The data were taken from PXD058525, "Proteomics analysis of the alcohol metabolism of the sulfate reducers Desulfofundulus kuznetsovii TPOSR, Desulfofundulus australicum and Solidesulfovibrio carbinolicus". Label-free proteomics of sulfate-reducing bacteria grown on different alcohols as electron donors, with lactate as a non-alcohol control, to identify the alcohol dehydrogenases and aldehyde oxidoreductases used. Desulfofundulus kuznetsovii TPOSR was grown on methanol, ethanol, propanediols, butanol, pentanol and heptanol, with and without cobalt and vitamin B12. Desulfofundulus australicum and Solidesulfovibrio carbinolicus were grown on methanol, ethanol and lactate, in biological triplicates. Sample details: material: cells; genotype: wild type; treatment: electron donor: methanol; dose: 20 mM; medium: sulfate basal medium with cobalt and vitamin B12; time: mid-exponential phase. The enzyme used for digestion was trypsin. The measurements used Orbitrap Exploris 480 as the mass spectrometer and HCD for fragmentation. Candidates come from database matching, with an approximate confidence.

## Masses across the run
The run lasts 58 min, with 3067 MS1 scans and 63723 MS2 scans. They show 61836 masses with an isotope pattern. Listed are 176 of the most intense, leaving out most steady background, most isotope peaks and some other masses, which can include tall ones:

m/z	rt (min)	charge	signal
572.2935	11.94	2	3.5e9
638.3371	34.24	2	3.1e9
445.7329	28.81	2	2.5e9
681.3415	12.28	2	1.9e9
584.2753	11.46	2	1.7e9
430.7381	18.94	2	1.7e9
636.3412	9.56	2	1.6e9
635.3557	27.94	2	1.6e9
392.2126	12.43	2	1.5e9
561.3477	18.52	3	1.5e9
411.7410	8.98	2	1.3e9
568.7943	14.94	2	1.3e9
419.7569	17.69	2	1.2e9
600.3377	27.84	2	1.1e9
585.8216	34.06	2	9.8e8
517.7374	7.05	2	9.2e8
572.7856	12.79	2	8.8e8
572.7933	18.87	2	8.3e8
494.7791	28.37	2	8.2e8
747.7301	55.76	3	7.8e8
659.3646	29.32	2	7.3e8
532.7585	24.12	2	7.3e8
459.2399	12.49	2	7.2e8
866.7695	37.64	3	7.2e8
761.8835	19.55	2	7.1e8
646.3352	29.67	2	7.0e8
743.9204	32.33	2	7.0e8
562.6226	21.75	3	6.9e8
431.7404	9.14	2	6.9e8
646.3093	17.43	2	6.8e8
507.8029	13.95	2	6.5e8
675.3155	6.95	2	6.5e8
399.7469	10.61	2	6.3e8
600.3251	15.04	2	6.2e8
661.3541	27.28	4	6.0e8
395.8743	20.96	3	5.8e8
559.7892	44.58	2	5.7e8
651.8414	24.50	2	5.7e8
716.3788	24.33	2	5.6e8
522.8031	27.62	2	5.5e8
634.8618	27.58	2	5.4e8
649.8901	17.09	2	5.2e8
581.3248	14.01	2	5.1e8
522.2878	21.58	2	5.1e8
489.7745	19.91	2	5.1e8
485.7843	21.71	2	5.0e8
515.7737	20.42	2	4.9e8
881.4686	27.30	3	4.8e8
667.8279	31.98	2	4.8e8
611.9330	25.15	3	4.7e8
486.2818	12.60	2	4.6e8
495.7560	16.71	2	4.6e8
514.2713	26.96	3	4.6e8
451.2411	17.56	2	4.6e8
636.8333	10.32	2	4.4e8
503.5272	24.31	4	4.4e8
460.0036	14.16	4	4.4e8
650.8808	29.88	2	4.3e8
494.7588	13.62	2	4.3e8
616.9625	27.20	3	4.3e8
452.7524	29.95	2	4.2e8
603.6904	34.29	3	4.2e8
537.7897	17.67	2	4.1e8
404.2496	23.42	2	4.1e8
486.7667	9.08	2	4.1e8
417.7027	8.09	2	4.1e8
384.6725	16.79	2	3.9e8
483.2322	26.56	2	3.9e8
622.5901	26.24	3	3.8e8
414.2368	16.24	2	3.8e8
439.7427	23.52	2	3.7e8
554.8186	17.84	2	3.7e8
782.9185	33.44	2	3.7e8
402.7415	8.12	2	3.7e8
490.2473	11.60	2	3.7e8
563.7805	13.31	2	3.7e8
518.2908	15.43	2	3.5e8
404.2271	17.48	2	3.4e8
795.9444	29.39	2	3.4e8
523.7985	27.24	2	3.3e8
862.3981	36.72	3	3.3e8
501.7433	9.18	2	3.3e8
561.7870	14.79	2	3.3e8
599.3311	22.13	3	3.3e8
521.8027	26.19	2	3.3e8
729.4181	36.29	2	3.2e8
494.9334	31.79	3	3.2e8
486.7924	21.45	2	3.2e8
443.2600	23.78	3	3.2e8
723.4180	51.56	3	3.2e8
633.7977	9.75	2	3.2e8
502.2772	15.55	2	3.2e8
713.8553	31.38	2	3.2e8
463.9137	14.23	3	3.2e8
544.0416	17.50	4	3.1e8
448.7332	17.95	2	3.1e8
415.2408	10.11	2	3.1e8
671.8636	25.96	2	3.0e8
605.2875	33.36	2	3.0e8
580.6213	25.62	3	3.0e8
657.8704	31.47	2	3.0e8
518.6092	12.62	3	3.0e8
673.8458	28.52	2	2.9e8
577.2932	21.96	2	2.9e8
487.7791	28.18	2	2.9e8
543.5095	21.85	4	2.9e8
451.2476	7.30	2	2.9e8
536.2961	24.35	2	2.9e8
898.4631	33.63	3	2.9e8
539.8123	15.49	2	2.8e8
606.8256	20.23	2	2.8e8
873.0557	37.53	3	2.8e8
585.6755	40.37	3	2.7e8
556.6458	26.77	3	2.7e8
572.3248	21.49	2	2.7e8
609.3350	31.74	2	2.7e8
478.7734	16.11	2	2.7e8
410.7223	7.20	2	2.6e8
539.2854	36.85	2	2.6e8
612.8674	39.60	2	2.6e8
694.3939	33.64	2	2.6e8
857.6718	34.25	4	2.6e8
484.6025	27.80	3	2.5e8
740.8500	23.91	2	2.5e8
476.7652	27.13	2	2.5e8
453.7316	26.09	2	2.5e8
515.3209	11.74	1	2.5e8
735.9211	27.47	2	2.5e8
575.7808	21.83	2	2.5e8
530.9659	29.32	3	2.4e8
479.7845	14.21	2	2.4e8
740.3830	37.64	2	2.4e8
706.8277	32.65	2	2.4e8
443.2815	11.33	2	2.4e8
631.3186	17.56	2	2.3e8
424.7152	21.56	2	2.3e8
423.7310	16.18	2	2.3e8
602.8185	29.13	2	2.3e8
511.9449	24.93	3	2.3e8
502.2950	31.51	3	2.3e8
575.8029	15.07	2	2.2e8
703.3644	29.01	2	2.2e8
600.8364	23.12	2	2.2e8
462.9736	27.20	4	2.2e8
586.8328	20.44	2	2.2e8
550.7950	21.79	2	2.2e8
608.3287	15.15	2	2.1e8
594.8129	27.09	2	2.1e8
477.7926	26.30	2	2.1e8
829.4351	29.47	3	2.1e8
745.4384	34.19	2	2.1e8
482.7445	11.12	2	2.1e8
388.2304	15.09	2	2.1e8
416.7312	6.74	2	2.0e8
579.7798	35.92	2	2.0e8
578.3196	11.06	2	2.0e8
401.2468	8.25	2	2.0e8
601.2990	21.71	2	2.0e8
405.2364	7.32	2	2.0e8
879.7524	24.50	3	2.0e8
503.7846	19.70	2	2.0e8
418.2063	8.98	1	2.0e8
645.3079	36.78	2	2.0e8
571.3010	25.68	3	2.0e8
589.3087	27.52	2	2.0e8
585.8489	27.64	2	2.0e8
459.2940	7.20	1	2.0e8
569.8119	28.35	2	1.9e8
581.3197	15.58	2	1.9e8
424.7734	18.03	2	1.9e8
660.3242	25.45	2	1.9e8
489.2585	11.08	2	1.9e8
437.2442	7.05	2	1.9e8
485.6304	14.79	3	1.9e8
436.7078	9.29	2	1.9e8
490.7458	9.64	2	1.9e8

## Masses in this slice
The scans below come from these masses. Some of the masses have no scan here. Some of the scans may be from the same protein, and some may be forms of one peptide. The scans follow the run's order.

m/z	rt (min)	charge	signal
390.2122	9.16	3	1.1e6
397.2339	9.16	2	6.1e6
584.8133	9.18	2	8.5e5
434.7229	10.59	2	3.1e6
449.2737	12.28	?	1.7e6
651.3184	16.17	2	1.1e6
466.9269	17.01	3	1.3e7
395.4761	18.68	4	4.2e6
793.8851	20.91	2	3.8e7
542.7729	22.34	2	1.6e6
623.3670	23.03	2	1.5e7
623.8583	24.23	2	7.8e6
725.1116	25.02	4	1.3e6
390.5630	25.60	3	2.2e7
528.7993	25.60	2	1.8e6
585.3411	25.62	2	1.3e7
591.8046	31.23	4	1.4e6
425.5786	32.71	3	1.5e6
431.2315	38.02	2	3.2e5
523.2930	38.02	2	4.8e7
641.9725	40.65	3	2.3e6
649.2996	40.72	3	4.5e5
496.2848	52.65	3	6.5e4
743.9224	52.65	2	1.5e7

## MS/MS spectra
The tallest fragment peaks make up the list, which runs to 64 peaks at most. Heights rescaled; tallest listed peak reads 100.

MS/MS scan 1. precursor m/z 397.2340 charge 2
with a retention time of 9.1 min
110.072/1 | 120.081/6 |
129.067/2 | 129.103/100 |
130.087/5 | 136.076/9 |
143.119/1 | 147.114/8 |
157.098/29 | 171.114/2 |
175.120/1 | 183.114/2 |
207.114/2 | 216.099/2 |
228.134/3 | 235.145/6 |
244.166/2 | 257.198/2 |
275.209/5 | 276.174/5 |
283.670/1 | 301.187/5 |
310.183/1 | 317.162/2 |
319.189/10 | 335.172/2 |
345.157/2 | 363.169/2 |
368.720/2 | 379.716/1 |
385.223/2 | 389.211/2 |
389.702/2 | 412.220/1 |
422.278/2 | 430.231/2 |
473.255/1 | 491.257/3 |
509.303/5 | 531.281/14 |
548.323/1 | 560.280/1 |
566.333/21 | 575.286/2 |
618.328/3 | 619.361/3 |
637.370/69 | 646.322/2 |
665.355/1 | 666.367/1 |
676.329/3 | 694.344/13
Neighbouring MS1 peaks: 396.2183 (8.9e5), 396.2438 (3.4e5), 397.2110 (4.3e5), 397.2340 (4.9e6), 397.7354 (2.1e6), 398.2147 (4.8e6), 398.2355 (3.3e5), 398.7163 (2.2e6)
Possible peptides:
  GVAGSFKK	0.99
Annotated peaks:
* 129.10 = a2
* 637.37 = y6
* 157.10 = b2
* 566.33 = y5
* 319.19 = y6(2+)
* 147.11 = y1
* 120.08 = immonium F
* 130.09 = y1-NH3
* 275.21 = y2
* 276.17 = int(FK)
* 228.13 = b3
* 619.36 = y6-H2O
* 422.28 = y3
* 216.10 = int(AGS)
* 363.17 = int(AGSF)
* 368.72 = y7(2+)
* 257.20 = y2-H2O
* 171.11 = int(VA)
* 129.07 = int(AG)
* 310.18 = y6-H2O(2+)
* 143.12 = int(VA-CO)
* 548.32 = y5-H2O
* 283.67 = y5(2+)

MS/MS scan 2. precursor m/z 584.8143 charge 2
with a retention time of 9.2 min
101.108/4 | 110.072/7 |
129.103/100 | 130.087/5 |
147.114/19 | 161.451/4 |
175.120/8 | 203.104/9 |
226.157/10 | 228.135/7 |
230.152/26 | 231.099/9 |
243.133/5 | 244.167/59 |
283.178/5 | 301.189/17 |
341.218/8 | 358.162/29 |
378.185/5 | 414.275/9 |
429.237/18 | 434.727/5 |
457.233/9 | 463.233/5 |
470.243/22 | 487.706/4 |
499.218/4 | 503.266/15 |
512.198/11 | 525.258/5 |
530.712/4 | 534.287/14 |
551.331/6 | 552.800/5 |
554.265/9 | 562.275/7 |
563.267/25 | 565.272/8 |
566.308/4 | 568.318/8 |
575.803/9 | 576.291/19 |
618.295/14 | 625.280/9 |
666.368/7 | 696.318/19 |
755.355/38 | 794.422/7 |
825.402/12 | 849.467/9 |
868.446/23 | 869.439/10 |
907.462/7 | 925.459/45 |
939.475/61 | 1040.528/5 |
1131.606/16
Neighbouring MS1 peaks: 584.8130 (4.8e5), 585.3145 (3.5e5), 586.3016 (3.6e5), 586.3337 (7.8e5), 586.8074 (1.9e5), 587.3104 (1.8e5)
Possible peptides:
  TKALHDAGMPK	0.99
Annotated peaks:
* 129.10 = y1-H2O
* 939.48 = y9
* 244.17 = y2
* 925.46 = b9
* 755.36 = y7
* 230.15 = b2
* 868.45 = y8
* 470.24 = y9(2+)
* 576.29 = prec-NH3(2+)
* 147.11 = y1
* 301.19 = b3
* 503.27 = y5
* 534.29 = y10(2+)
* 618.30 = y6
* 226.16 = y2-H2O
* 575.80 = prec-H2O(2+)
* 414.28 = b4
* 110.07 = immonium H
* 666.37 = b6
* 907.46 = b9-H2O
* 794.42 = b8
* 551.33 = b5
* 434.73 = y8(2+)
* 378.19 = y7(2+)
* 463.23 = b9(2+)
* 130.09 = y1-NH3
* 283.18 = b3-H2O
* 101.11 = immonium K

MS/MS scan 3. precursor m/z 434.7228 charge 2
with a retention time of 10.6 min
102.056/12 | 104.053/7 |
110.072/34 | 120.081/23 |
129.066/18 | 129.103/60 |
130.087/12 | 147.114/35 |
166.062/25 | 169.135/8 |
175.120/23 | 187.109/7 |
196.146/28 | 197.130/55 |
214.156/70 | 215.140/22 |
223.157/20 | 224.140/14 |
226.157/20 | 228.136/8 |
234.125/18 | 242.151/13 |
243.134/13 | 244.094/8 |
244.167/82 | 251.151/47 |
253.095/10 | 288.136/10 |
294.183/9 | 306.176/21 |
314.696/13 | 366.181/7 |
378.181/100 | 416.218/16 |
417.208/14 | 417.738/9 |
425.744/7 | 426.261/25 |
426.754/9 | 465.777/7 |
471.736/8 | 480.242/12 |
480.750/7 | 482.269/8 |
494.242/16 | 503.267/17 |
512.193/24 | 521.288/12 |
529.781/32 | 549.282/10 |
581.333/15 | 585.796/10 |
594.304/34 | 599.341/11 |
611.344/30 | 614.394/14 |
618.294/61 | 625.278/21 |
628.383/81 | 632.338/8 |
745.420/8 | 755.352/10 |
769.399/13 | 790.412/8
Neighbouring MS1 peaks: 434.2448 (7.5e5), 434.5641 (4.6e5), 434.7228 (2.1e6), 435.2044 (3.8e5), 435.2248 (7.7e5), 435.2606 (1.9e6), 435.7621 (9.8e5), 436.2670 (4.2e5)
Compared with scan 2, this peptide measures about 300.18 Da lighter. Shared peaks include scan 2's y1, y2, y5, y6, y7 and y7(2+). Shifted by that mass: that scan's b5 to 251.15 (b2 here), b6 to 366.18 (b3 here), b8 to 494.24 (b5 here), b9 to 625.28 (b6 here).
Possible peptides:
  LHDAGMPK	0.99
Annotated peaks:
* 378.18 = y7(2+)
* 244.17 = y2
* 618.29 = y6
* 129.10 = y1-H2O
* 251.15 = b2
* 147.11 = y1
* 110.07 = immonium H
* 625.28 = b6
* 223.16 = a2
* 226.16 = y2-H2O
* 503.27 = y5
* 494.24 = b5
* 130.09 = y1-NH3
* 755.35 = y7
* 244.09 = int(DAG)
* 366.18 = b3
* 104.05 = immonium M

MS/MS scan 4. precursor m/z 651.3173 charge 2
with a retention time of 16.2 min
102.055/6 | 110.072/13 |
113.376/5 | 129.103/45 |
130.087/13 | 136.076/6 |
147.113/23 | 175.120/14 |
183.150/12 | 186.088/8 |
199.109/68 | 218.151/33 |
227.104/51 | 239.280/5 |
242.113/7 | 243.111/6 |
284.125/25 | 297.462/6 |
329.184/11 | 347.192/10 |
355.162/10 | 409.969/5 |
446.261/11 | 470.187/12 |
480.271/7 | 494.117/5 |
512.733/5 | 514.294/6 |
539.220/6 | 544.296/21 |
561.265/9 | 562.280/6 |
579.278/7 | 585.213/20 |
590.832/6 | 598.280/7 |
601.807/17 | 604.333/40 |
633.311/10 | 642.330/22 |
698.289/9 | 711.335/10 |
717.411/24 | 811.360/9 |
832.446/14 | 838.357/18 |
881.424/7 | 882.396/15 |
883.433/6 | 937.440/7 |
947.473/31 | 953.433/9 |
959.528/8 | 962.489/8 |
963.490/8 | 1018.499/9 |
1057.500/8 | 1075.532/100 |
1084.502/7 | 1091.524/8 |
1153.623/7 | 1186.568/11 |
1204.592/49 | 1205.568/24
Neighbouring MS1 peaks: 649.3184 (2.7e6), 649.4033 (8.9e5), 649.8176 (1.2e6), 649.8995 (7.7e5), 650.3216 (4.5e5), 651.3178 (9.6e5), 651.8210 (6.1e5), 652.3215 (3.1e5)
Possible peptides:
  PEGADDIGTVEAK	0.99
Annotated peaks:
* 1075.53 = y11
* 199.11 = a2
* 227.10 = b2
* 1204.59 = y12
* 129.10 = y1-H2O
* 604.33 = y6
* 218.15 = y2
* 947.47 = y9
* 284.13 = b3
* 717.41 = y7
* 147.11 = y1
* 585.21 = b6
* 838.36 = b9-H2O
* 832.45 = y8
* 130.09 = y1-NH3
* 470.19 = b5
* 329.18 = y3-H2O
* 446.26 = y4
* 1186.57 = y12-H2O
* 347.19 = y3
* 355.16 = b4
* 1018.50 = y10
* 937.44 = b10-H2O
* 102.06 = immonium E

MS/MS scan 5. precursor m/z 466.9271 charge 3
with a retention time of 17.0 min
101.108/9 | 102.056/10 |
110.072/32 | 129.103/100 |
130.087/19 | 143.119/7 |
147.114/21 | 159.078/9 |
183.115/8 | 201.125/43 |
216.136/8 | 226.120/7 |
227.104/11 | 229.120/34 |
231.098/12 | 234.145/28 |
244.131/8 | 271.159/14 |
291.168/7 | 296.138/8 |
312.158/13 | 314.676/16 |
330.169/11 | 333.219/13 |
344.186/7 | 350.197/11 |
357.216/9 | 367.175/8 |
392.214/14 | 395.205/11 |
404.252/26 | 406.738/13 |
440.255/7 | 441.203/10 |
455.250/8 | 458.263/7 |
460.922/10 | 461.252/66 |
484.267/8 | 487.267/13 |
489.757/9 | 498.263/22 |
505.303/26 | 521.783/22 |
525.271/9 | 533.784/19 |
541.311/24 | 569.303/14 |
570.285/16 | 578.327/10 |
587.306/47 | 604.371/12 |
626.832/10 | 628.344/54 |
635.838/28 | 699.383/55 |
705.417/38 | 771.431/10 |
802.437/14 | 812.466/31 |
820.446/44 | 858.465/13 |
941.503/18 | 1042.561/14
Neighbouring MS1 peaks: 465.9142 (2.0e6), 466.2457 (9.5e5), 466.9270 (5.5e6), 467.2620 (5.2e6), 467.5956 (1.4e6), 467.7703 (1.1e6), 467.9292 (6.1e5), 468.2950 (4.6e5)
Possible peptides:
  KDLTELASHAVSK	0.99
Annotated peaks:
* 129.10 = y1-H2O
* 461.25 = prec-NH3(3+)
* 699.38 = y7
* 628.34 = y6
* 587.31 = b5
* 110.07 = immonium H
* 812.47 = y8
* 234.15 = y2
* 635.84 = y12(2+)
* 404.25 = y4
* 541.31 = y5
* 521.78 = y10(2+)
* 498.26 = b9(2+)
* 147.11 = y1
* 130.09 = y1-NH3
* 533.78 = b10(2+)
* 941.50 = y9
* 314.68 = y6(2+)
* 570.29 = b5-NH3
* 271.16 = y5(2+)
* 569.30 = b5-H2O
* 1042.56 = y10
* 406.74 = y8(2+)
* 858.47 = b8
* 333.22 = y3
* 231.10 = int(TE)
* 350.20 = y7(2+)
* 227.10 = b2-NH3
* 395.21 = int(SHAV)
* 578.33 = y11(2+)
* 102.06 = immonium E
* 460.92 = prec-H2O(3+)
* 626.83 = b12(2+)
* 771.43 = b7
* 525.27 = b10-NH3(2+)
* 101.11 = a1
* 159.08 = int(AS)
* 489.76 = b9-NH3(2+)
* 357.22 = b3
* 296.14 = int(ASH)
* 244.13 = b2
* 216.14 = a2
* 367.18 = int(ASHA)
* 226.12 = b2-H2O
* 344.19 = int(LTE)
* 440.26 = b4-H2O
* 458.26 = b4
Looks chimeric with: IDTVLTSGK (2+, m/z 467.27): b2 229.12, y3 291.17, b3 330.17, y4 392.21, y5 505.30, y6 604.37, y7 705.42, y8 820.45

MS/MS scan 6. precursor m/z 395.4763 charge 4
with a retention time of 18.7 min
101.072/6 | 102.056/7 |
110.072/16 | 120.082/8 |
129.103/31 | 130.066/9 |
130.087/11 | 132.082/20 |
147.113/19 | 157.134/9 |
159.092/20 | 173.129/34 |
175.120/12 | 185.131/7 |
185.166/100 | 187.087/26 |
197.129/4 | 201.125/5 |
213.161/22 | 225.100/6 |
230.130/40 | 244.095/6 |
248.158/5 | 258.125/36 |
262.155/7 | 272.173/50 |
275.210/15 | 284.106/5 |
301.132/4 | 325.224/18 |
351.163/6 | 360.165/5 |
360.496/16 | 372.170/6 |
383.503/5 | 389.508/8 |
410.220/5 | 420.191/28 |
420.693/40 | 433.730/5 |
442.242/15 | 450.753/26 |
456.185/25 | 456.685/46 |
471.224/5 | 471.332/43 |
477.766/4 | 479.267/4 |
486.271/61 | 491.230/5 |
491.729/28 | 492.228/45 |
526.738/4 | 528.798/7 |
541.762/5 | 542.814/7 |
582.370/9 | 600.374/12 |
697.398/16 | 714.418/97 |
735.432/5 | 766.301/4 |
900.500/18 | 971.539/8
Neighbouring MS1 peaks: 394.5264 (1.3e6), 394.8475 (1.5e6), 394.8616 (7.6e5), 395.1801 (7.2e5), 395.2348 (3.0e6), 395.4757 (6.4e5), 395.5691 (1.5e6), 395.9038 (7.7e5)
Possible peptides:
  HSGKLPSHLLQFSK	0.90
Annotated peaks:
* 129.10 = y1-H2O
* 147.11 = y1
* 110.07 = immonium H
* 130.09 = y1-NH3
* 120.08 = immonium F
* 262.16 = b5(2+)
* 528.80 = y9(2+)
* 225.10 = b2
* 101.07 = immonium Q
* 410.22 = b4
* 479.27 = b9(2+)

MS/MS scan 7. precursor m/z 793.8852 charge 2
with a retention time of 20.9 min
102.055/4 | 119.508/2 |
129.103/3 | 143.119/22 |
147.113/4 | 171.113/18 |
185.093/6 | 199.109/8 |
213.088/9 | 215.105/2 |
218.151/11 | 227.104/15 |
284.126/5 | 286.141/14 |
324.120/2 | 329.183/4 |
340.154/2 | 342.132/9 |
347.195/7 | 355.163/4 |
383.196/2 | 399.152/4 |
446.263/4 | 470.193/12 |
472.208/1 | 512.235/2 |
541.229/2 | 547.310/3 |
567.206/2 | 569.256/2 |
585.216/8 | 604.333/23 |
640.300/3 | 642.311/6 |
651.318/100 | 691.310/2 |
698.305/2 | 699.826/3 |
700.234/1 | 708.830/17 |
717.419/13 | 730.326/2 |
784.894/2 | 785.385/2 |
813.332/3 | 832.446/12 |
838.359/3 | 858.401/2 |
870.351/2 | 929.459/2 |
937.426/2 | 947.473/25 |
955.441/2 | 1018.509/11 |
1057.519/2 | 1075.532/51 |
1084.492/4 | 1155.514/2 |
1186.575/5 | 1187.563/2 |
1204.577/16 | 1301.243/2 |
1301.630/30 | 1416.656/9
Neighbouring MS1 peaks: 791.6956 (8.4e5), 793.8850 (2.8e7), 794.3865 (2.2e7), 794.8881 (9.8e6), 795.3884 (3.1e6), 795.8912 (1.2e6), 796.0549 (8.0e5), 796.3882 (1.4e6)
Compared with scan 4, the neutral mass is about 285.14 Da heavier. The peaks in common include that scan's y4, y6, y7, y8, y9, y10, y11 and y12. Moved by the same mass: scan 4's b2 to 512.24 (b5 here), b3 to 569.26 (b6 here), b4 to 640.30 (b7 here), b6 to 870.35 (b9 here).
Possible peptides:
  AVDPEGADDIGTVEAK	0.99
Annotated peaks:
* 651.32 = y13(2+)
* 1075.53 = y11
* 1301.63 = y13
* 947.47 = y9
* 604.33 = y6
* 143.12 = a2
* 171.11 = b2
* 708.83 = y14(2+)
* 1204.58 = y12
* 227.10 = int(PE)
* 286.14 = b3
* 717.42 = y7
* 470.19 = int(PEGAD)
* 832.45 = y8
* 1018.51 = y10
* 218.15 = y2
* 213.09 = int(DP)
* 342.13 = int(DPE)
* 1416.66 = y14
* 199.11 = int(PE-CO)
* 585.22 = int(PEGADD)
* 347.20 = y3
* 185.09 = int(DP-CO)
* 642.31 = y13-H2O(2+)
* 284.13 = int(PEG)
* 1186.58 = y12-H2O
* 446.26 = y4
* 147.11 = y1
* 355.16 = int(PEGA)
* 399.15 = int(DPEG)
* 102.06 = immonium E
* 329.18 = y3-H2O
* 640.30 = b7
* 129.10 = y1-H2O
* 699.83 = y14-H2O(2+)
* 547.31 = y5
* 215.11 = int(VD)
* 512.24 = b5
* 324.12 = int(DPE-H2O)
* 929.46 = y9-H2O
* 870.35 = b9
* 1057.52 = y11-H2O
* 569.26 = b6
* 383.20 = b4

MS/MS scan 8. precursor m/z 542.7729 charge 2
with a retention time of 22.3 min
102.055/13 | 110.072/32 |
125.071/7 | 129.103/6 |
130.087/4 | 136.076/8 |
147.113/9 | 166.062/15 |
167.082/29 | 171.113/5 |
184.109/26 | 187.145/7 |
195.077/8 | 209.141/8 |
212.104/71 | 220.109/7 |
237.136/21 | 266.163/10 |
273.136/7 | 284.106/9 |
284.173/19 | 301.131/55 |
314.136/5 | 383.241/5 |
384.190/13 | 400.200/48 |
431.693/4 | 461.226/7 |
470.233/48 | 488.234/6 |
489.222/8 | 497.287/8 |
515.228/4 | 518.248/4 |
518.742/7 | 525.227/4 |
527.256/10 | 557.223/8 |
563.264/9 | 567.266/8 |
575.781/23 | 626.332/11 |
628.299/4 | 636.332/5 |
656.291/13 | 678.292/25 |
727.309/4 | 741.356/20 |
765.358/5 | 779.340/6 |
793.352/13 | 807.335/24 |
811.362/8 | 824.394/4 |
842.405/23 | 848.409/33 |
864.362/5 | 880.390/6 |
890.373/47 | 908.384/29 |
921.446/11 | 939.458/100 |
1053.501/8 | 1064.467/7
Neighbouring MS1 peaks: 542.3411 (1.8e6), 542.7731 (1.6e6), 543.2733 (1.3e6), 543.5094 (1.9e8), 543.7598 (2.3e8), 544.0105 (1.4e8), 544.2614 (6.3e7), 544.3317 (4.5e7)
Possible peptides: no confident match
Several fragments fit a peptide of similar m/z: YHVYDETIPNPTDENVHK (4+, m/z 543.51): y1 147.11, y2 284.17, b2 301.13, y3 383.24, b3 400.20, b4 563.26, b5 678.29, y6 741.36, b6 807.34, y7 842.41, b7 908.38, y8 939.46, y9 1053.50

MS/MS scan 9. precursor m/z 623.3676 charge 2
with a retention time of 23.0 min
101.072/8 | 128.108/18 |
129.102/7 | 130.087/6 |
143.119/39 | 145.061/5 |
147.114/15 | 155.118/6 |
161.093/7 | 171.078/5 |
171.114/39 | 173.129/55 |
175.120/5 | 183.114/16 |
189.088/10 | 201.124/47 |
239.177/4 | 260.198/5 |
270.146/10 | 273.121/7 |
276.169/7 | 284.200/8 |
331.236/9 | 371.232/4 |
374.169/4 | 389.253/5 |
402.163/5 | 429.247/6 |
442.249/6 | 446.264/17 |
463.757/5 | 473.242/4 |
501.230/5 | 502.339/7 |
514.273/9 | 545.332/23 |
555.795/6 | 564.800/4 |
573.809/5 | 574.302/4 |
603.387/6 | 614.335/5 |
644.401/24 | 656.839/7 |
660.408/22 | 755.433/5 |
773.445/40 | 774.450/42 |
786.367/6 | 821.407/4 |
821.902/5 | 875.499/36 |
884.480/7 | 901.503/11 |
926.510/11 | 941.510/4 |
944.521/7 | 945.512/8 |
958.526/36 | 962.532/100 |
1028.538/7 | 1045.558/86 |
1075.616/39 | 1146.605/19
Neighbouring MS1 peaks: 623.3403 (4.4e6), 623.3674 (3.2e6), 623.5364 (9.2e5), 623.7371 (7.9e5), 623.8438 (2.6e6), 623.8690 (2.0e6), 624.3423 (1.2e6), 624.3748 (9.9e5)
Possible peptides:
  AVISTNGTLITR	0.99
Annotated peaks:
* 962.53 = y9
* 774.45 = y7
* 171.11 = b2
* 1075.62 = y10
* 143.12 = a2
* 875.50 = y8
* 660.41 = y6
* 945.51 = y9-NH3
* 284.20 = b3
* 502.34 = y4
* 273.12 = int(TNG)
* 276.17 = y2
* 944.52 = y9-H2O
* 429.25 = y8-H2O(2+)
* 603.39 = y5
* 175.12 = y1
* 389.25 = y3
* 374.17 = int(TNGT)
* 371.23 = b4

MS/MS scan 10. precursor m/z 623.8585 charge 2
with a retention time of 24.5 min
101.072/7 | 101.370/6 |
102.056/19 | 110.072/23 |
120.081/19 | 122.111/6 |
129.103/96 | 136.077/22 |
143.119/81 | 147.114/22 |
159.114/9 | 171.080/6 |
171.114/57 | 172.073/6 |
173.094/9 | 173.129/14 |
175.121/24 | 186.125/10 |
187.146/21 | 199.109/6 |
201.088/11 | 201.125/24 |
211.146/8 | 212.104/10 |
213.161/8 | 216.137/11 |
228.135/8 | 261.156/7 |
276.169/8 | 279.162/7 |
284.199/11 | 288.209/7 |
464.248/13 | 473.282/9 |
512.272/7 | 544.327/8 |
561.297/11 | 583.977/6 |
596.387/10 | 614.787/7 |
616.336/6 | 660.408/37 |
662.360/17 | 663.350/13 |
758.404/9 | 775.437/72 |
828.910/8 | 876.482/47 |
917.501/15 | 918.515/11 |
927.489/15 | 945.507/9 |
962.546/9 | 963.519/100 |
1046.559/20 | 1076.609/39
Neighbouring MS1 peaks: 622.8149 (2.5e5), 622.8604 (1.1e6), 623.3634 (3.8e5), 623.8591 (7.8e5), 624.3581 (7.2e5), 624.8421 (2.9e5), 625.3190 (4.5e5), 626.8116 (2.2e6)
Relative to scan 9, this peptide measures about 0.98 Da heavier. The peaks in common include scan 9's b2, b3, y1, y2 and y6. Shifted by that mass: scan 9's y7 to 775.44, y8 to 876.48, y9 to 963.52, y10 to 1076.61.
Possible peptides:
  AVISTN[Deamidated]GTLITR	0.99
Annotated peaks:
* 963.52 = y9
* 143.12 = a2
* 775.44 = y7
* 171.11 = b2
* 876.48 = y8
* 1076.61 = y10
* 660.41 = y6
* 175.12 = y1
* 201.13 = int(IS)
* 173.13 = int(IS-CO)
* 284.20 = b3
* 945.51 = y9-H2O
* 758.40 = y7-NH3
* 276.17 = y2
* 213.16 = int(VI)

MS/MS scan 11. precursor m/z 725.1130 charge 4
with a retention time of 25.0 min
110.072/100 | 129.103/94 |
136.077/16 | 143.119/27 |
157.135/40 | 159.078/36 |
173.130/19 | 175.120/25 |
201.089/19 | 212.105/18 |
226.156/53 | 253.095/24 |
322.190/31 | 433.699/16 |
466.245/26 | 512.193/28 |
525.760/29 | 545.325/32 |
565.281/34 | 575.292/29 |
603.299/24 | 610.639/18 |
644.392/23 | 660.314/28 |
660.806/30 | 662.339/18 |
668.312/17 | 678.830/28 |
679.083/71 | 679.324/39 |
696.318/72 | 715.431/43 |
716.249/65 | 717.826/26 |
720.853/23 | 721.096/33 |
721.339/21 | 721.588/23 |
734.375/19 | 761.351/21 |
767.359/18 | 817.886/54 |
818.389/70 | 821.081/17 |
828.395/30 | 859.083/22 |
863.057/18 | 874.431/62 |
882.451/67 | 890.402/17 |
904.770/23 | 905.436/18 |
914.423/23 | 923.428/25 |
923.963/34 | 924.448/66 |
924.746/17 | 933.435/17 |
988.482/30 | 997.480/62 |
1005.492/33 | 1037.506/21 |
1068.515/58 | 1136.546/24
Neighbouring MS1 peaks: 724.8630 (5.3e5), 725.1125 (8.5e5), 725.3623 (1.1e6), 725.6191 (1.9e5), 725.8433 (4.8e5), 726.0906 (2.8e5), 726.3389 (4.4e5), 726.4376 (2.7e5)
Possible peptides:
  ALHDAGMPKEVLTVDNHADGPYVYQR selected as M+1	0.99
Annotated peaks:
* 110.07 = immonium H
* 696.32 = b7
* 679.08 = y24(4+)+i
* 818.39 = y14(2+)+i
* 882.45 = y7
* 997.48 = y8
* 874.43 = y15(2+)
* 1068.52 = y9
* 817.89 = y14(2+)
* 226.16 = int(PK)
* 157.14 = a2
* 565.28 = b6
* 923.96 = y16(2+)
* 322.19 = b3
* 988.48 = y17(2+)
* 575.29 = b11(2+)
* 525.76 = b10(2+)
* 678.83 = y24(4+)
* 660.31 = y11(2+)
* 466.25 = y3
* 717.83 = y12(2+)
* 175.12 = y1
* 603.30 = y10(2+)
* 253.10 = int(HD)
* 904.77 = y24(3+)
* 859.08 = y23(3+)
* 734.38 = y19(3+)
* 767.36 = y13(2+)
* 136.08 = immonium Y

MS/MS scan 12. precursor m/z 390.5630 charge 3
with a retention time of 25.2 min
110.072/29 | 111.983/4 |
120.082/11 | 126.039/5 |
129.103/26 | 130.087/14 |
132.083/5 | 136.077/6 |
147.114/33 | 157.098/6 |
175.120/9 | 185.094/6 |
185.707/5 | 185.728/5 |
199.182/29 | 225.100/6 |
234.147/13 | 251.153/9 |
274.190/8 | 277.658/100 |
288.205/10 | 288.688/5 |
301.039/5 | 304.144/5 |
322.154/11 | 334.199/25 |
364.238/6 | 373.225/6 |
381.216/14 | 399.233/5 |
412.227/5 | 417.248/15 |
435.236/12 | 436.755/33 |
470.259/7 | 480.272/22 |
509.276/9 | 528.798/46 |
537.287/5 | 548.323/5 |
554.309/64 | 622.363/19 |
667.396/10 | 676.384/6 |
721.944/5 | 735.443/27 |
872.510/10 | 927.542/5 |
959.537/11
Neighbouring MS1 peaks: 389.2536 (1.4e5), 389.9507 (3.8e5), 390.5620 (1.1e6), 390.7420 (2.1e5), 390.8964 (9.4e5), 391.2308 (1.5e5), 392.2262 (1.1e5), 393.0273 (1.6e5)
Possible peptides:
  LPSHLLQFSK	0.99
Annotated peaks:
* 528.80 = y9(2+)
* 436.76 = y7(2+)
* 147.11 = y1
* 110.07 = immonium H
* 735.44 = y6
* 129.10 = y1-H2O
* 480.27 = y8(2+)
* 622.36 = y5
* 130.09 = y1-NH3
* 381.22 = y3
* 234.15 = y2
* 435.24 = b4
* 322.15 = int(PSH)
* 120.08 = immonium F
* 959.54 = y8
* 872.51 = y7
* 251.15 = int(HL)
* 509.28 = y4
* 157.10 = int(PS-CO)
* 676.38 = int(PSHLLQ)
* 364.24 = int(HLL)
* 225.10 = int(SH)
* 185.09 = int(PS)
* 548.32 = b5
* 304.14 = int(PSH-H2O)

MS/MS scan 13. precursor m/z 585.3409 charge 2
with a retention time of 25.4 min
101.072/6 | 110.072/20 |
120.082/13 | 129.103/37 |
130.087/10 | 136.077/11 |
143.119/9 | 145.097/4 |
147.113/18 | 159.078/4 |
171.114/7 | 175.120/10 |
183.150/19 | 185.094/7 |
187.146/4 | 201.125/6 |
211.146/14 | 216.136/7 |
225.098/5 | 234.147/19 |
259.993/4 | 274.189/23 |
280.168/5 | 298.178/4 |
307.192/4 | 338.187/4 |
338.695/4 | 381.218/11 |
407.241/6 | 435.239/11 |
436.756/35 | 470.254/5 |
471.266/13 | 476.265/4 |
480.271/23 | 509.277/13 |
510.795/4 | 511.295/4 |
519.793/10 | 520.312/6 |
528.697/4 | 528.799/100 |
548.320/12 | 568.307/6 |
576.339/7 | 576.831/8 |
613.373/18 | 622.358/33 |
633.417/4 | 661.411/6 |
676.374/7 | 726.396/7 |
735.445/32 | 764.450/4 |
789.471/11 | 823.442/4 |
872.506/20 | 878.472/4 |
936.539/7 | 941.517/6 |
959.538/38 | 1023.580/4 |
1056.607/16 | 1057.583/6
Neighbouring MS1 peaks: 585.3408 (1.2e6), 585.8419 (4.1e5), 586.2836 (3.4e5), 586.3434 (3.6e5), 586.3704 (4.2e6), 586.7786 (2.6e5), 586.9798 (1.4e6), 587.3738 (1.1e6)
Same neutral mass as scan 12, at another charge and at about the same time. Recurring here: scan 12's y4, y5, y6, y7, y7(2+), y8, y8(2+) and y9(2+).
Possible peptides:
  LPSHLLQFSK	0.99
Annotated peaks:
* 528.80 = y9(2+)
* 959.54 = y8
* 129.10 = y1-H2O
* 436.76 = y7(2+)
* 622.36 = y5
* 735.45 = y6
* 480.27 = y8(2+)
* 872.51 = y7
* 110.07 = immonium H
* 183.15 = a2
* 234.15 = y2
* 147.11 = y1
* 211.15 = b2
* 120.08 = immonium F
* 509.28 = y4
* 471.27 = y8-H2O(2+)
* 548.32 = b5
* 435.24 = b4
* 789.47 = b7
* 381.22 = y3
* 519.79 = y9-H2O(2+)
* 130.09 = y1-NH3
* 576.83 = prec-NH3(2+)
* 576.34 = prec-H2O(2+)
* 216.14 = y2-H2O
* 185.09 = int(PS)
* 936.54 = b8
* 101.07 = immonium Q
* 407.24 = a4
* 661.41 = b6
* 941.52 = y8-H2O
* 225.10 = int(SH)
* 280.17 = b3-H2O
* 1023.58 = b9
* 298.18 = b3
* 338.19 = int(SHL)
* 633.42 = a6

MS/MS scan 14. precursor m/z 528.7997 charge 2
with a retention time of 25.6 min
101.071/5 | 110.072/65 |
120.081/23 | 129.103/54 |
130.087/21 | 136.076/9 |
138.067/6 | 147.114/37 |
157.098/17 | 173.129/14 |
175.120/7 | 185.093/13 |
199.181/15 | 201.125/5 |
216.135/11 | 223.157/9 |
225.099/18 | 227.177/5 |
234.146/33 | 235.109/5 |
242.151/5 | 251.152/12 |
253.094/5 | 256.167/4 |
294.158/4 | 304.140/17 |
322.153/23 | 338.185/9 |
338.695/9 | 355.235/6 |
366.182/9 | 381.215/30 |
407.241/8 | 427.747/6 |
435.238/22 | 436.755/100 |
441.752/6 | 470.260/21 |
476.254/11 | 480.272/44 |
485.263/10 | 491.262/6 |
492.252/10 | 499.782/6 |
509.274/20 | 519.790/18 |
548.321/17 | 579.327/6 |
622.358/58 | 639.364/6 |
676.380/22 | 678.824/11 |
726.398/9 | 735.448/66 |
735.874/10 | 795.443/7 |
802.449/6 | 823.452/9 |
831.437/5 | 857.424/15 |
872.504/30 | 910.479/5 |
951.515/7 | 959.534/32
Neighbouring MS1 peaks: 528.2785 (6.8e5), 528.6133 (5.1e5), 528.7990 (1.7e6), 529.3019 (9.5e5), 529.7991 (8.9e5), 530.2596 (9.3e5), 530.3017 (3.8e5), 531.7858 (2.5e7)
Against scan 12, the neutral mass is about 113.08 Da lighter. The two peak together, so the shorter may have broken off the longer in the ion source. Shared peaks include scan 12's y3, y4, y5, y6, y7, y7(2+), y8 and y8(2+). Moved by the same mass: scan 12's b4 to 322.15 (b3 here), b5 to 435.24 (b4 here).
Possible peptides:
  PSHLLQFSK	0.99
Annotated peaks:
* 436.76 = y7(2+)
* 735.45 = y6
* 110.07 = immonium H
* 622.36 = y5
* 129.10 = y1-H2O
* 480.27 = y8(2+)
* 147.11 = y1
* 234.15 = y2
* 959.53 = y8
* 872.50 = y7
* 381.22 = y3
* 120.08 = immonium F
* 322.15 = b3
* 435.24 = b4
* 676.38 = b6
* 130.09 = y1-NH3
* 509.27 = y4
* 519.79 = prec-H2O(2+)
* 225.10 = int(SH)
* 304.14 = b3-H2O
* 548.32 = b5
* 157.10 = a2
* 199.18 = int(LL-CO)
* 185.09 = b2
* 251.15 = int(HL)
* 216.14 = y2-H2O
* 476.25 = int(LQFS)
* 492.25 = y4-NH3
* 823.45 = b7
* 338.70 = b6(2+)
* 223.16 = int(HL-CO)
* 338.19 = int(SHL)
* 407.24 = a4
* 355.24 = int(LLQ)
* 427.75 = y7-H2O(2+)
* 491.26 = y4-H2O
* 227.18 = int(LL)
* 910.48 = b8
* 101.07 = immonium Q
* 242.15 = int(LQ)
* 235.11 = int(FS)
* 294.16 = a3

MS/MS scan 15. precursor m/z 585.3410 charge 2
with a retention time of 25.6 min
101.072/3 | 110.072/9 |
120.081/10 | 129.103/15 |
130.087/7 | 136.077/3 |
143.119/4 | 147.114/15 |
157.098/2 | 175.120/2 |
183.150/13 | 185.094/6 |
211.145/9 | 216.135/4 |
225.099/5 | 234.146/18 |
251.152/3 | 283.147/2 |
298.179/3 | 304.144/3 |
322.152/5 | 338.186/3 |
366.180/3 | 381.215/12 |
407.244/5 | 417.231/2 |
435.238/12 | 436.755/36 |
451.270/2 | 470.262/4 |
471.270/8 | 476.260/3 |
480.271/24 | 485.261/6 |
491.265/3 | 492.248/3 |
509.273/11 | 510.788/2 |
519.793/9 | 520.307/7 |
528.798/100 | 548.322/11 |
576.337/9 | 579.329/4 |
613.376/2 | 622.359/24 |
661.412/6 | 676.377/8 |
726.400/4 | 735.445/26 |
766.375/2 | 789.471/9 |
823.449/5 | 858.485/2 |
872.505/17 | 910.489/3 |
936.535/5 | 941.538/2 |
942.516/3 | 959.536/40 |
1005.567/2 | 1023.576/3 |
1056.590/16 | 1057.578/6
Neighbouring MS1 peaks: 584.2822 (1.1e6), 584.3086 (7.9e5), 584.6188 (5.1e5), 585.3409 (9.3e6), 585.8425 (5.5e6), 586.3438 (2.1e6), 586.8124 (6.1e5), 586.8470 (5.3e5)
Same precursor as scan 13 and at about the same time. The peaks in common include that scan's y4, y5, y6, y7, y7(2+), y8, y8(2+) and y9(2+).
Possible peptides:
  LPSHLLQFSK	0.99
Annotated peaks:
* 528.80 = y9(2+)
* 959.54 = y8
* 436.76 = y7(2+)
* 735.45 = y6
* 622.36 = y5
* 480.27 = y8(2+)
* 234.15 = y2
* 872.51 = y7
* 1056.59 = y9
* 129.10 = y1-H2O
* 147.11 = y1
* 183.15 = a2
* 381.22 = y3
* 435.24 = b4
* 509.27 = y4
* 548.32 = b5
* 120.08 = immonium F
* 789.47 = b7
* 519.79 = y9-H2O(2+)
* 110.07 = immonium H
* 211.15 = b2
* 576.34 = prec-H2O(2+)
* 471.27 = y8-H2O(2+)
* 676.38 = int(PSHLLQ)
* 130.09 = y1-NH3
* 661.41 = b6
* 185.09 = int(PS)
* 322.15 = int(PSH)
* 225.10 = int(SH)
* 407.24 = a4
* 936.54 = b8
* 216.14 = y2-H2O
* 298.18 = b3
* 942.52 = y8-NH3
* 304.14 = int(PSH-H2O)
* 101.07 = immonium Q
* 338.19 = int(SHL)
* 1023.58 = b9
* 492.25 = y4-NH3
* 491.27 = y4-H2O
* 251.15 = int(HL)
* 157.10 = int(PS-CO)
* 417.23 = b4-H2O
* 451.27 = int(SHLL)

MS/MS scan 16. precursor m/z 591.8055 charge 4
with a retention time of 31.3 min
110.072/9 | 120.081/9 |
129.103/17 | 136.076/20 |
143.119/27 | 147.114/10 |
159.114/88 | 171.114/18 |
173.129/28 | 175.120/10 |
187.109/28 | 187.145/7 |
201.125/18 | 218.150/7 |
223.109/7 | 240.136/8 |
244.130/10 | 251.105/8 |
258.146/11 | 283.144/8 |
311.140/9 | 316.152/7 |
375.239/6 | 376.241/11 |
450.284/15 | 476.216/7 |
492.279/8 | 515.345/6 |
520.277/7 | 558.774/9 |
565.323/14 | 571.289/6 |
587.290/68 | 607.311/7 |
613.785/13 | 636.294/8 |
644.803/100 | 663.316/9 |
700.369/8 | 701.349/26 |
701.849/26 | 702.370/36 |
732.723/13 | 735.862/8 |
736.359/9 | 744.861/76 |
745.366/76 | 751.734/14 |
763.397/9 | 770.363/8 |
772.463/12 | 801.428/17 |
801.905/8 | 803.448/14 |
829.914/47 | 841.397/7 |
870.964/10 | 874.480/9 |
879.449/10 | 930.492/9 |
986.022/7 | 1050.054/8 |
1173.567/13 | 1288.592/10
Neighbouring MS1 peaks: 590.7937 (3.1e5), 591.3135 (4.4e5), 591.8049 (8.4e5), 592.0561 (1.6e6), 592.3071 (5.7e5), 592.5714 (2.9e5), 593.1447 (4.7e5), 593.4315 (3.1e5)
Possible peptides:
  SVGLSYVGISLDGGEEVHDKFR	0.99
Annotated peaks:
* 644.80 = y11(2+)
* 159.11 = a2
* 745.37 = y13(2+)+i
* 744.86 = y13(2+)
* 587.29 = y10(2+)
* 829.91 = y15(2+)
* 702.37 = y5
* 173.13 = int(LS-CO)
* 187.11 = b2
* 143.12 = int(GL-CO)
* 701.85 = y12(2+)+i
* 701.35 = y12(2+)
* 136.08 = immonium Y
* 171.11 = int(GL)
* 201.13 = int(LS)
* 450.28 = y3
* 1173.57 = y10
* 258.15 = int(GLS)
* 879.45 = y16(2+)
* 244.13 = b3
* 1288.59 = y11
* 175.12 = y1
* 120.08 = immonium F
* 930.49 = y7
* 558.77 = y9(2+)
* 736.36 = y13-NH3(2+)
* 763.40 = b8
* 110.07 = immonium H
* 636.29 = y11-NH3(2+)
* 240.14 = int(GLS-H2O)
* 735.86 = y13-H2O(2+)
* 251.11 = int(SY)
* 607.31 = b6
* 316.15 = int(SLD)
* 223.11 = int(SY-CO)

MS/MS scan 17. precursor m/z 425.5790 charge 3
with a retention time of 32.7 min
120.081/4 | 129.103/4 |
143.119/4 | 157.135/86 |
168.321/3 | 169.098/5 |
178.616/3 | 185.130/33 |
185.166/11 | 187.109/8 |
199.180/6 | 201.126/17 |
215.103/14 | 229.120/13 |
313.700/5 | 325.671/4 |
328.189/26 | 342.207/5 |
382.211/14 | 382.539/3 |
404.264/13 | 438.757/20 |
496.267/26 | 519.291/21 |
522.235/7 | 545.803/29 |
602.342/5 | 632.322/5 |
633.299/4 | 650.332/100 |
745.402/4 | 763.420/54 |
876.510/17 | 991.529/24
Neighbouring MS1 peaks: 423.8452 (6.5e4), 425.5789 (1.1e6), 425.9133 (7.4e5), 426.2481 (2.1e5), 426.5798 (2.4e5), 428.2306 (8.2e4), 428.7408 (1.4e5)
Possible peptides:
  ALVDLIMDRTK	0.99
Annotated peaks:
* 650.33 = y5
* 157.14 = a2
* 763.42 = y6
* 185.13 = b2
* 545.80 = y9(2+)
* 328.19 = int(LVD)
* 496.27 = y8(2+)
* 991.53 = y8
* 519.29 = y4
* 438.76 = y7(2+)
* 201.13 = int(DL-CO)
* 876.51 = y7
* 215.10 = int(VD)
* 382.21 = y6(2+)
* 229.12 = int(DL)
* 404.26 = y3
* 187.11 = int(VD-CO)
* 632.32 = y5-H2O
* 602.34 = y10(2+)
* 342.21 = int(DLI)
* 633.30 = y5-NH3
* 325.67 = y5(2+)
* 129.10 = y1-H2O
* 745.40 = y6-H2O

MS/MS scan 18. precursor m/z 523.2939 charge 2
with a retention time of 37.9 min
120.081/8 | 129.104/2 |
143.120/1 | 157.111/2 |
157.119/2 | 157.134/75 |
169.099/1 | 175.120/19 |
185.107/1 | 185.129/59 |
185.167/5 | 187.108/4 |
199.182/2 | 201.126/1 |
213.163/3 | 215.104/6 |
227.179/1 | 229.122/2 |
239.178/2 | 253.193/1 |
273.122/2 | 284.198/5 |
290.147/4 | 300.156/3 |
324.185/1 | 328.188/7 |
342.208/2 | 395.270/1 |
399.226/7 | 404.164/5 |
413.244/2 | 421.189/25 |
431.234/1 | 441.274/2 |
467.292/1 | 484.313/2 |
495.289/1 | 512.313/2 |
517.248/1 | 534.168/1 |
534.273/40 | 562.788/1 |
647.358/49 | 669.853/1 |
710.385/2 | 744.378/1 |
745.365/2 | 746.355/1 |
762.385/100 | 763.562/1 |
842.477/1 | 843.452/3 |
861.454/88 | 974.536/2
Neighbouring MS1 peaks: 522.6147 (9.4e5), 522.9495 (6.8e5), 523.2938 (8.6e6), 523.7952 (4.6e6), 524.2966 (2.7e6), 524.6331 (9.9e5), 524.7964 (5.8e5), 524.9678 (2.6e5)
Relative to scan 17, the neutral mass is about 229.14 Da lighter. Recurring here: scan 17's b2. Shifted by that mass: scan 17's y3 to 175.12 (y1 here), y4 to 290.15 (y2 here), y5 to 421.19 (y3 here), y6 to 534.27 (y4 here), y7 to 647.36 (y5 here).
Possible peptides:
  ALVDLIMDR	0.99
Annotated peaks:
* 762.39 = y6
* 861.45 = y7
* 157.13 = a2
* 185.13 = b2
* 647.36 = y5
* 534.27 = y4
* 421.19 = y3
* 175.12 = y1
* 328.19 = int(LVD)
* 399.23 = b4
* 215.10 = int(VD)
* 284.20 = b3
* 185.17 = int(LV-CO)
* 404.16 = y3-NH3
* 290.15 = y2
* 187.11 = int(VD-CO)
* 213.16 = int(LV)
* 843.45 = y7-H2O
* 273.12 = y2-NH3
* 512.31 = b5
* 745.37 = y6-NH3
* 974.54 = y8
* 484.31 = a5
* 441.27 = int(LVDL)
* 157.11 = y1-H2O
* 744.38 = y6-H2O
* 517.25 = y4-NH3
* 324.19 = y5(2+)
* 431.23 = y7(2+)

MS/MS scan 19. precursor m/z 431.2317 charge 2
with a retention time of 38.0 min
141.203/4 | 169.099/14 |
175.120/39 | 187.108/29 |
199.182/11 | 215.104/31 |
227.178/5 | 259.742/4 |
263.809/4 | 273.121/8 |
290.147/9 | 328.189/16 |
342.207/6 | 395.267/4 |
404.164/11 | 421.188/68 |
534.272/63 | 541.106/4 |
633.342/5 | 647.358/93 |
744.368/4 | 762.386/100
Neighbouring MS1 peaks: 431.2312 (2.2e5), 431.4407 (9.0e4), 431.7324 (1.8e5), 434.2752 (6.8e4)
Against scan 18, the neutral mass is about 184.12 Da lighter. The two peak together, so the shorter may have broken off the longer in the ion source. Shared peaks include scan 18's y1, y2, y3, y4, y5 and y6. Moved by the same mass: that scan's b4 to 215.10 (b2 here), b5 to 328.19 (b3 here).
Possible peptides:
  VDLIMDR	0.99
Annotated peaks:
* 762.39 = y6
* 647.36 = y5
* 421.19 = y3
* 534.27 = y4
* 175.12 = y1
* 215.10 = b2
* 187.11 = a2
* 328.19 = b3
* 404.16 = y3-NH3
* 199.18 = int(LI-CO)
* 290.15 = y2
* 273.12 = y2-NH3
* 342.21 = int(DLI)
* 227.18 = int(LI)
* 744.37 = y6-H2O

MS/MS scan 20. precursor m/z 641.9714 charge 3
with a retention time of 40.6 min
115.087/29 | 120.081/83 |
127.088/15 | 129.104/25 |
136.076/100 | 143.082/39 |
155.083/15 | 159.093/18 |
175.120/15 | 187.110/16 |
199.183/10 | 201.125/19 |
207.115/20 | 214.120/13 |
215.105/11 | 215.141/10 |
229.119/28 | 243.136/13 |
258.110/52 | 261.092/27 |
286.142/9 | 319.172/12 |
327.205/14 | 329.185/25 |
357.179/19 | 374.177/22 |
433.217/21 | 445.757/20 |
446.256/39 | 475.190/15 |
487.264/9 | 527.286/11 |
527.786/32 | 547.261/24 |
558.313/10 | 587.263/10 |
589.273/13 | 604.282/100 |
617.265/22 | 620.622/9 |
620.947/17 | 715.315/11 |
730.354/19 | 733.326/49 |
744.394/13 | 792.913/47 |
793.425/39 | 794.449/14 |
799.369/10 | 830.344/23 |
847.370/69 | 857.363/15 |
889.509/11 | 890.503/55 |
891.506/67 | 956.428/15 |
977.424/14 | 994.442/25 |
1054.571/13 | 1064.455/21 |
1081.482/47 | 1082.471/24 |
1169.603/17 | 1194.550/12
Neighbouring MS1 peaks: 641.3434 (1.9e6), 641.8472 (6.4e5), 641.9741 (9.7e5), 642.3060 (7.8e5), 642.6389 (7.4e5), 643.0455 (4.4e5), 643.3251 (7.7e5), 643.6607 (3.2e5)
Possible peptides:
  AADVMELLSFNEGNNSGR	0.99
Annotated peaks:
* 604.28 = y6
* 120.08 = immonium F
* 847.37 = y8
* 258.11 = b3
* 733.33 = y7
* 1081.48 = y10
* 143.08 = b2
* 115.09 = a2
* 261.09 = int(ME)
* 994.44 = y9
* 329.19 = a4
* 547.26 = y5
* 830.34 = y8-NH3
* 374.18 = int(MEL)
* 617.27 = b6
* 1064.46 = y10-NH3
* 433.22 = y4
* 730.35 = b7
* 201.13 = int(LS)
* 357.18 = b4
* 187.11 = int(DV-CO)
* 475.19 = int(DVME)
* 175.12 = y1
* 977.42 = y9-NH3
* 243.14 = int(EL)
* 589.27 = y11-NH3(2+)
* 1194.55 = y11
* 319.17 = y3
* 715.32 = y7-H2O
* 215.11 = int(DV)
* 215.14 = int(EL-CO)
* 587.26 = y6-NH3
* 487.26 = int(MELL)
* 286.14 = int(ADV)

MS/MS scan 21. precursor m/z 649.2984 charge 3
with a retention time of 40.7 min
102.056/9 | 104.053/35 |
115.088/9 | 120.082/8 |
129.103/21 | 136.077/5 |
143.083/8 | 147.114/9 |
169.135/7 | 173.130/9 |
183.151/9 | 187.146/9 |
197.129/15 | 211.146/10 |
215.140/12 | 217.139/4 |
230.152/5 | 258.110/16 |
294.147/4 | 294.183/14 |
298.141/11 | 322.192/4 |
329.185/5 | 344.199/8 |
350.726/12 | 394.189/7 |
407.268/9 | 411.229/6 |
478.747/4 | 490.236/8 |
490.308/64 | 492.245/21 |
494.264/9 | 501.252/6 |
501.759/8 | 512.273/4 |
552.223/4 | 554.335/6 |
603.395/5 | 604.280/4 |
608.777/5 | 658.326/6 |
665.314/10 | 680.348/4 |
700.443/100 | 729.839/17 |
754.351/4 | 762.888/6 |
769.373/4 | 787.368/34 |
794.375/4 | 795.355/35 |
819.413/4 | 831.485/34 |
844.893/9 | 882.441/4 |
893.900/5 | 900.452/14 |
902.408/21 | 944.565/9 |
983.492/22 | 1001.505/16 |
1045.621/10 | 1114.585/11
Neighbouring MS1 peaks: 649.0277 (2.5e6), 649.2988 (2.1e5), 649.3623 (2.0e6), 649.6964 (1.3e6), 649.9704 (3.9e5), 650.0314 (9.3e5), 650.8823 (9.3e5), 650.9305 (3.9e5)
Possible peptides:
  AADVMELLSFNEGNNSGR and a sodium ion in place of a proton (+21.982 Da), position not fixed by the fragments	0.40
Annotated peaks:
* 104.05 = immonium M
* 795.36 = y14(2+)
* 902.41 = y16(2+)
* 729.84 = y13(2+)
* 258.11 = b3
* 665.31 = y12(2+)
* 115.09 = a2
* 844.89 = y15(2+)
* 102.06 = immonium E
* 120.08 = immonium F
* 143.08 = b2
* 893.90 = y16-NH3(2+)
* 608.78 = y11(2+)
* 604.28 = y6
* 552.22 = y10(2+)

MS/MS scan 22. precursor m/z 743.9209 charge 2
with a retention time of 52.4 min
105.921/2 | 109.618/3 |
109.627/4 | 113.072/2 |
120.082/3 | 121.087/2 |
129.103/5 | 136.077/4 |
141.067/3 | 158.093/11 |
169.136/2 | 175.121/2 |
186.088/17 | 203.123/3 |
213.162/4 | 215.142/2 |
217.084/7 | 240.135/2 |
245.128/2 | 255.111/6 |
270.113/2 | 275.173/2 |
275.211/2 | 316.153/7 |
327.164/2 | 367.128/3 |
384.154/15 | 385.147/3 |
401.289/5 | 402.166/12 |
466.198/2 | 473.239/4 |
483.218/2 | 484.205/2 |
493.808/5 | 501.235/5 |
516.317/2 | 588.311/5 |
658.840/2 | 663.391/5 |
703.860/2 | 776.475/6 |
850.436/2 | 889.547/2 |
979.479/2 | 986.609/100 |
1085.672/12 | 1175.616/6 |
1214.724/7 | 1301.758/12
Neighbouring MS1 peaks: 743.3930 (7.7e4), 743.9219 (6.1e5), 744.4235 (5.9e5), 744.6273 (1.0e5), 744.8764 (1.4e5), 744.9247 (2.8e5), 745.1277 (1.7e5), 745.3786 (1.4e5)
Possible peptides:
  NASEVPLLFDLLR	0.99
Annotated peaks:
* 986.61 = y8
* 186.09 = b2
* 384.15 = b4-H2O
* 402.17 = b4
* 1085.67 = y9
* 1301.76 = y11
* 158.09 = a2
* 217.08 = int(SE)
* 1214.72 = y10
* 316.15 = int(SEV)
* 776.48 = y6
* 255.11 = b3-H2O
* 663.39 = y5
* 501.24 = b5
* 401.29 = y3
* 493.81 = y8(2+)
* 473.24 = a5
* 120.08 = immonium F
* 175.12 = y1
* 889.55 = y7
* 484.21 = b5-NH3
* 483.22 = b5-H2O
* 516.32 = y4
* 245.13 = a3

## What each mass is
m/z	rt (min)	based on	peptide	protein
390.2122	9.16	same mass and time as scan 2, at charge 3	TKALHDAGMPK	ahbC
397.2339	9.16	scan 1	GVAGSFKK	ahbC
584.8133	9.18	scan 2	TKALHDAGMPK	ahbC
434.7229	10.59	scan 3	LHDAGMPK	ahbC
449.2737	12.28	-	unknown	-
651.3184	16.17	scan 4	PEGADDIGTVEAK	ahbC
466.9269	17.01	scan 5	KDLTELASHAVSK	ahbC
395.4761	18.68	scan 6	HSGKLPSHLLQFSK	ahbC
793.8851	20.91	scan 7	AVDPEGADDIGTVEAK	ahbC
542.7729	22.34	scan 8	unknown	-
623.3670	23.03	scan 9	AVISTNGTLITR	ahbC
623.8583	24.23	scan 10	AVISTN[Deamidated]GTLITR	ahbC
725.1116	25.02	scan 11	ALHDAGMPKEVLTVDNHADGPYVYQR selected as M+1	ahbC
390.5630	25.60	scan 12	LPSHLLQFSK	ahbC
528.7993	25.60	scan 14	PSHLLQFSK	ahbC
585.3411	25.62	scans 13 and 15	LPSHLLQFSK	ahbC
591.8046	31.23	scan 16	SVGLSYVGISLDGGEEVHDKFR	ahbC
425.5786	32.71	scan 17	ALVDLIMDRTK	ahbC
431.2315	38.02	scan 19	VDLIMDR	ahbC
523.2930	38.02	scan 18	ALVDLIMDR	ahbC
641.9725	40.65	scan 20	AADVMELLSFNEGNNSGR	ahbC
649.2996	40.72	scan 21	AADVMELLSFNEGNNSGR with a sodium ion in place of a proton (+21.982 Da); the site is not settled (only a guess)	ahbC, if the peptide is right
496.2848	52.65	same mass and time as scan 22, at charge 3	NASEVPLLFDLLR	ahbC
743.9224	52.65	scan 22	NASEVPLLFDLLR	ahbC

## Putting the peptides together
- Scans 1, 2, 3, 4, 5, 6, 7, 9, 10, 11, 12, 13, 14, 15, 16, 17, 18, 19, 20 and 22: 17 peptides of Pre-heme d1 synthase (ahbC, A0A4V0YR99, Solidesulfovibrio carbinolicus). These scans cover residues 23-36, 61-76, 101-113, 117-128, 136-165, 190-202, 235-271 and 280-297 of its 395 residues. Scan 21 may belong here too.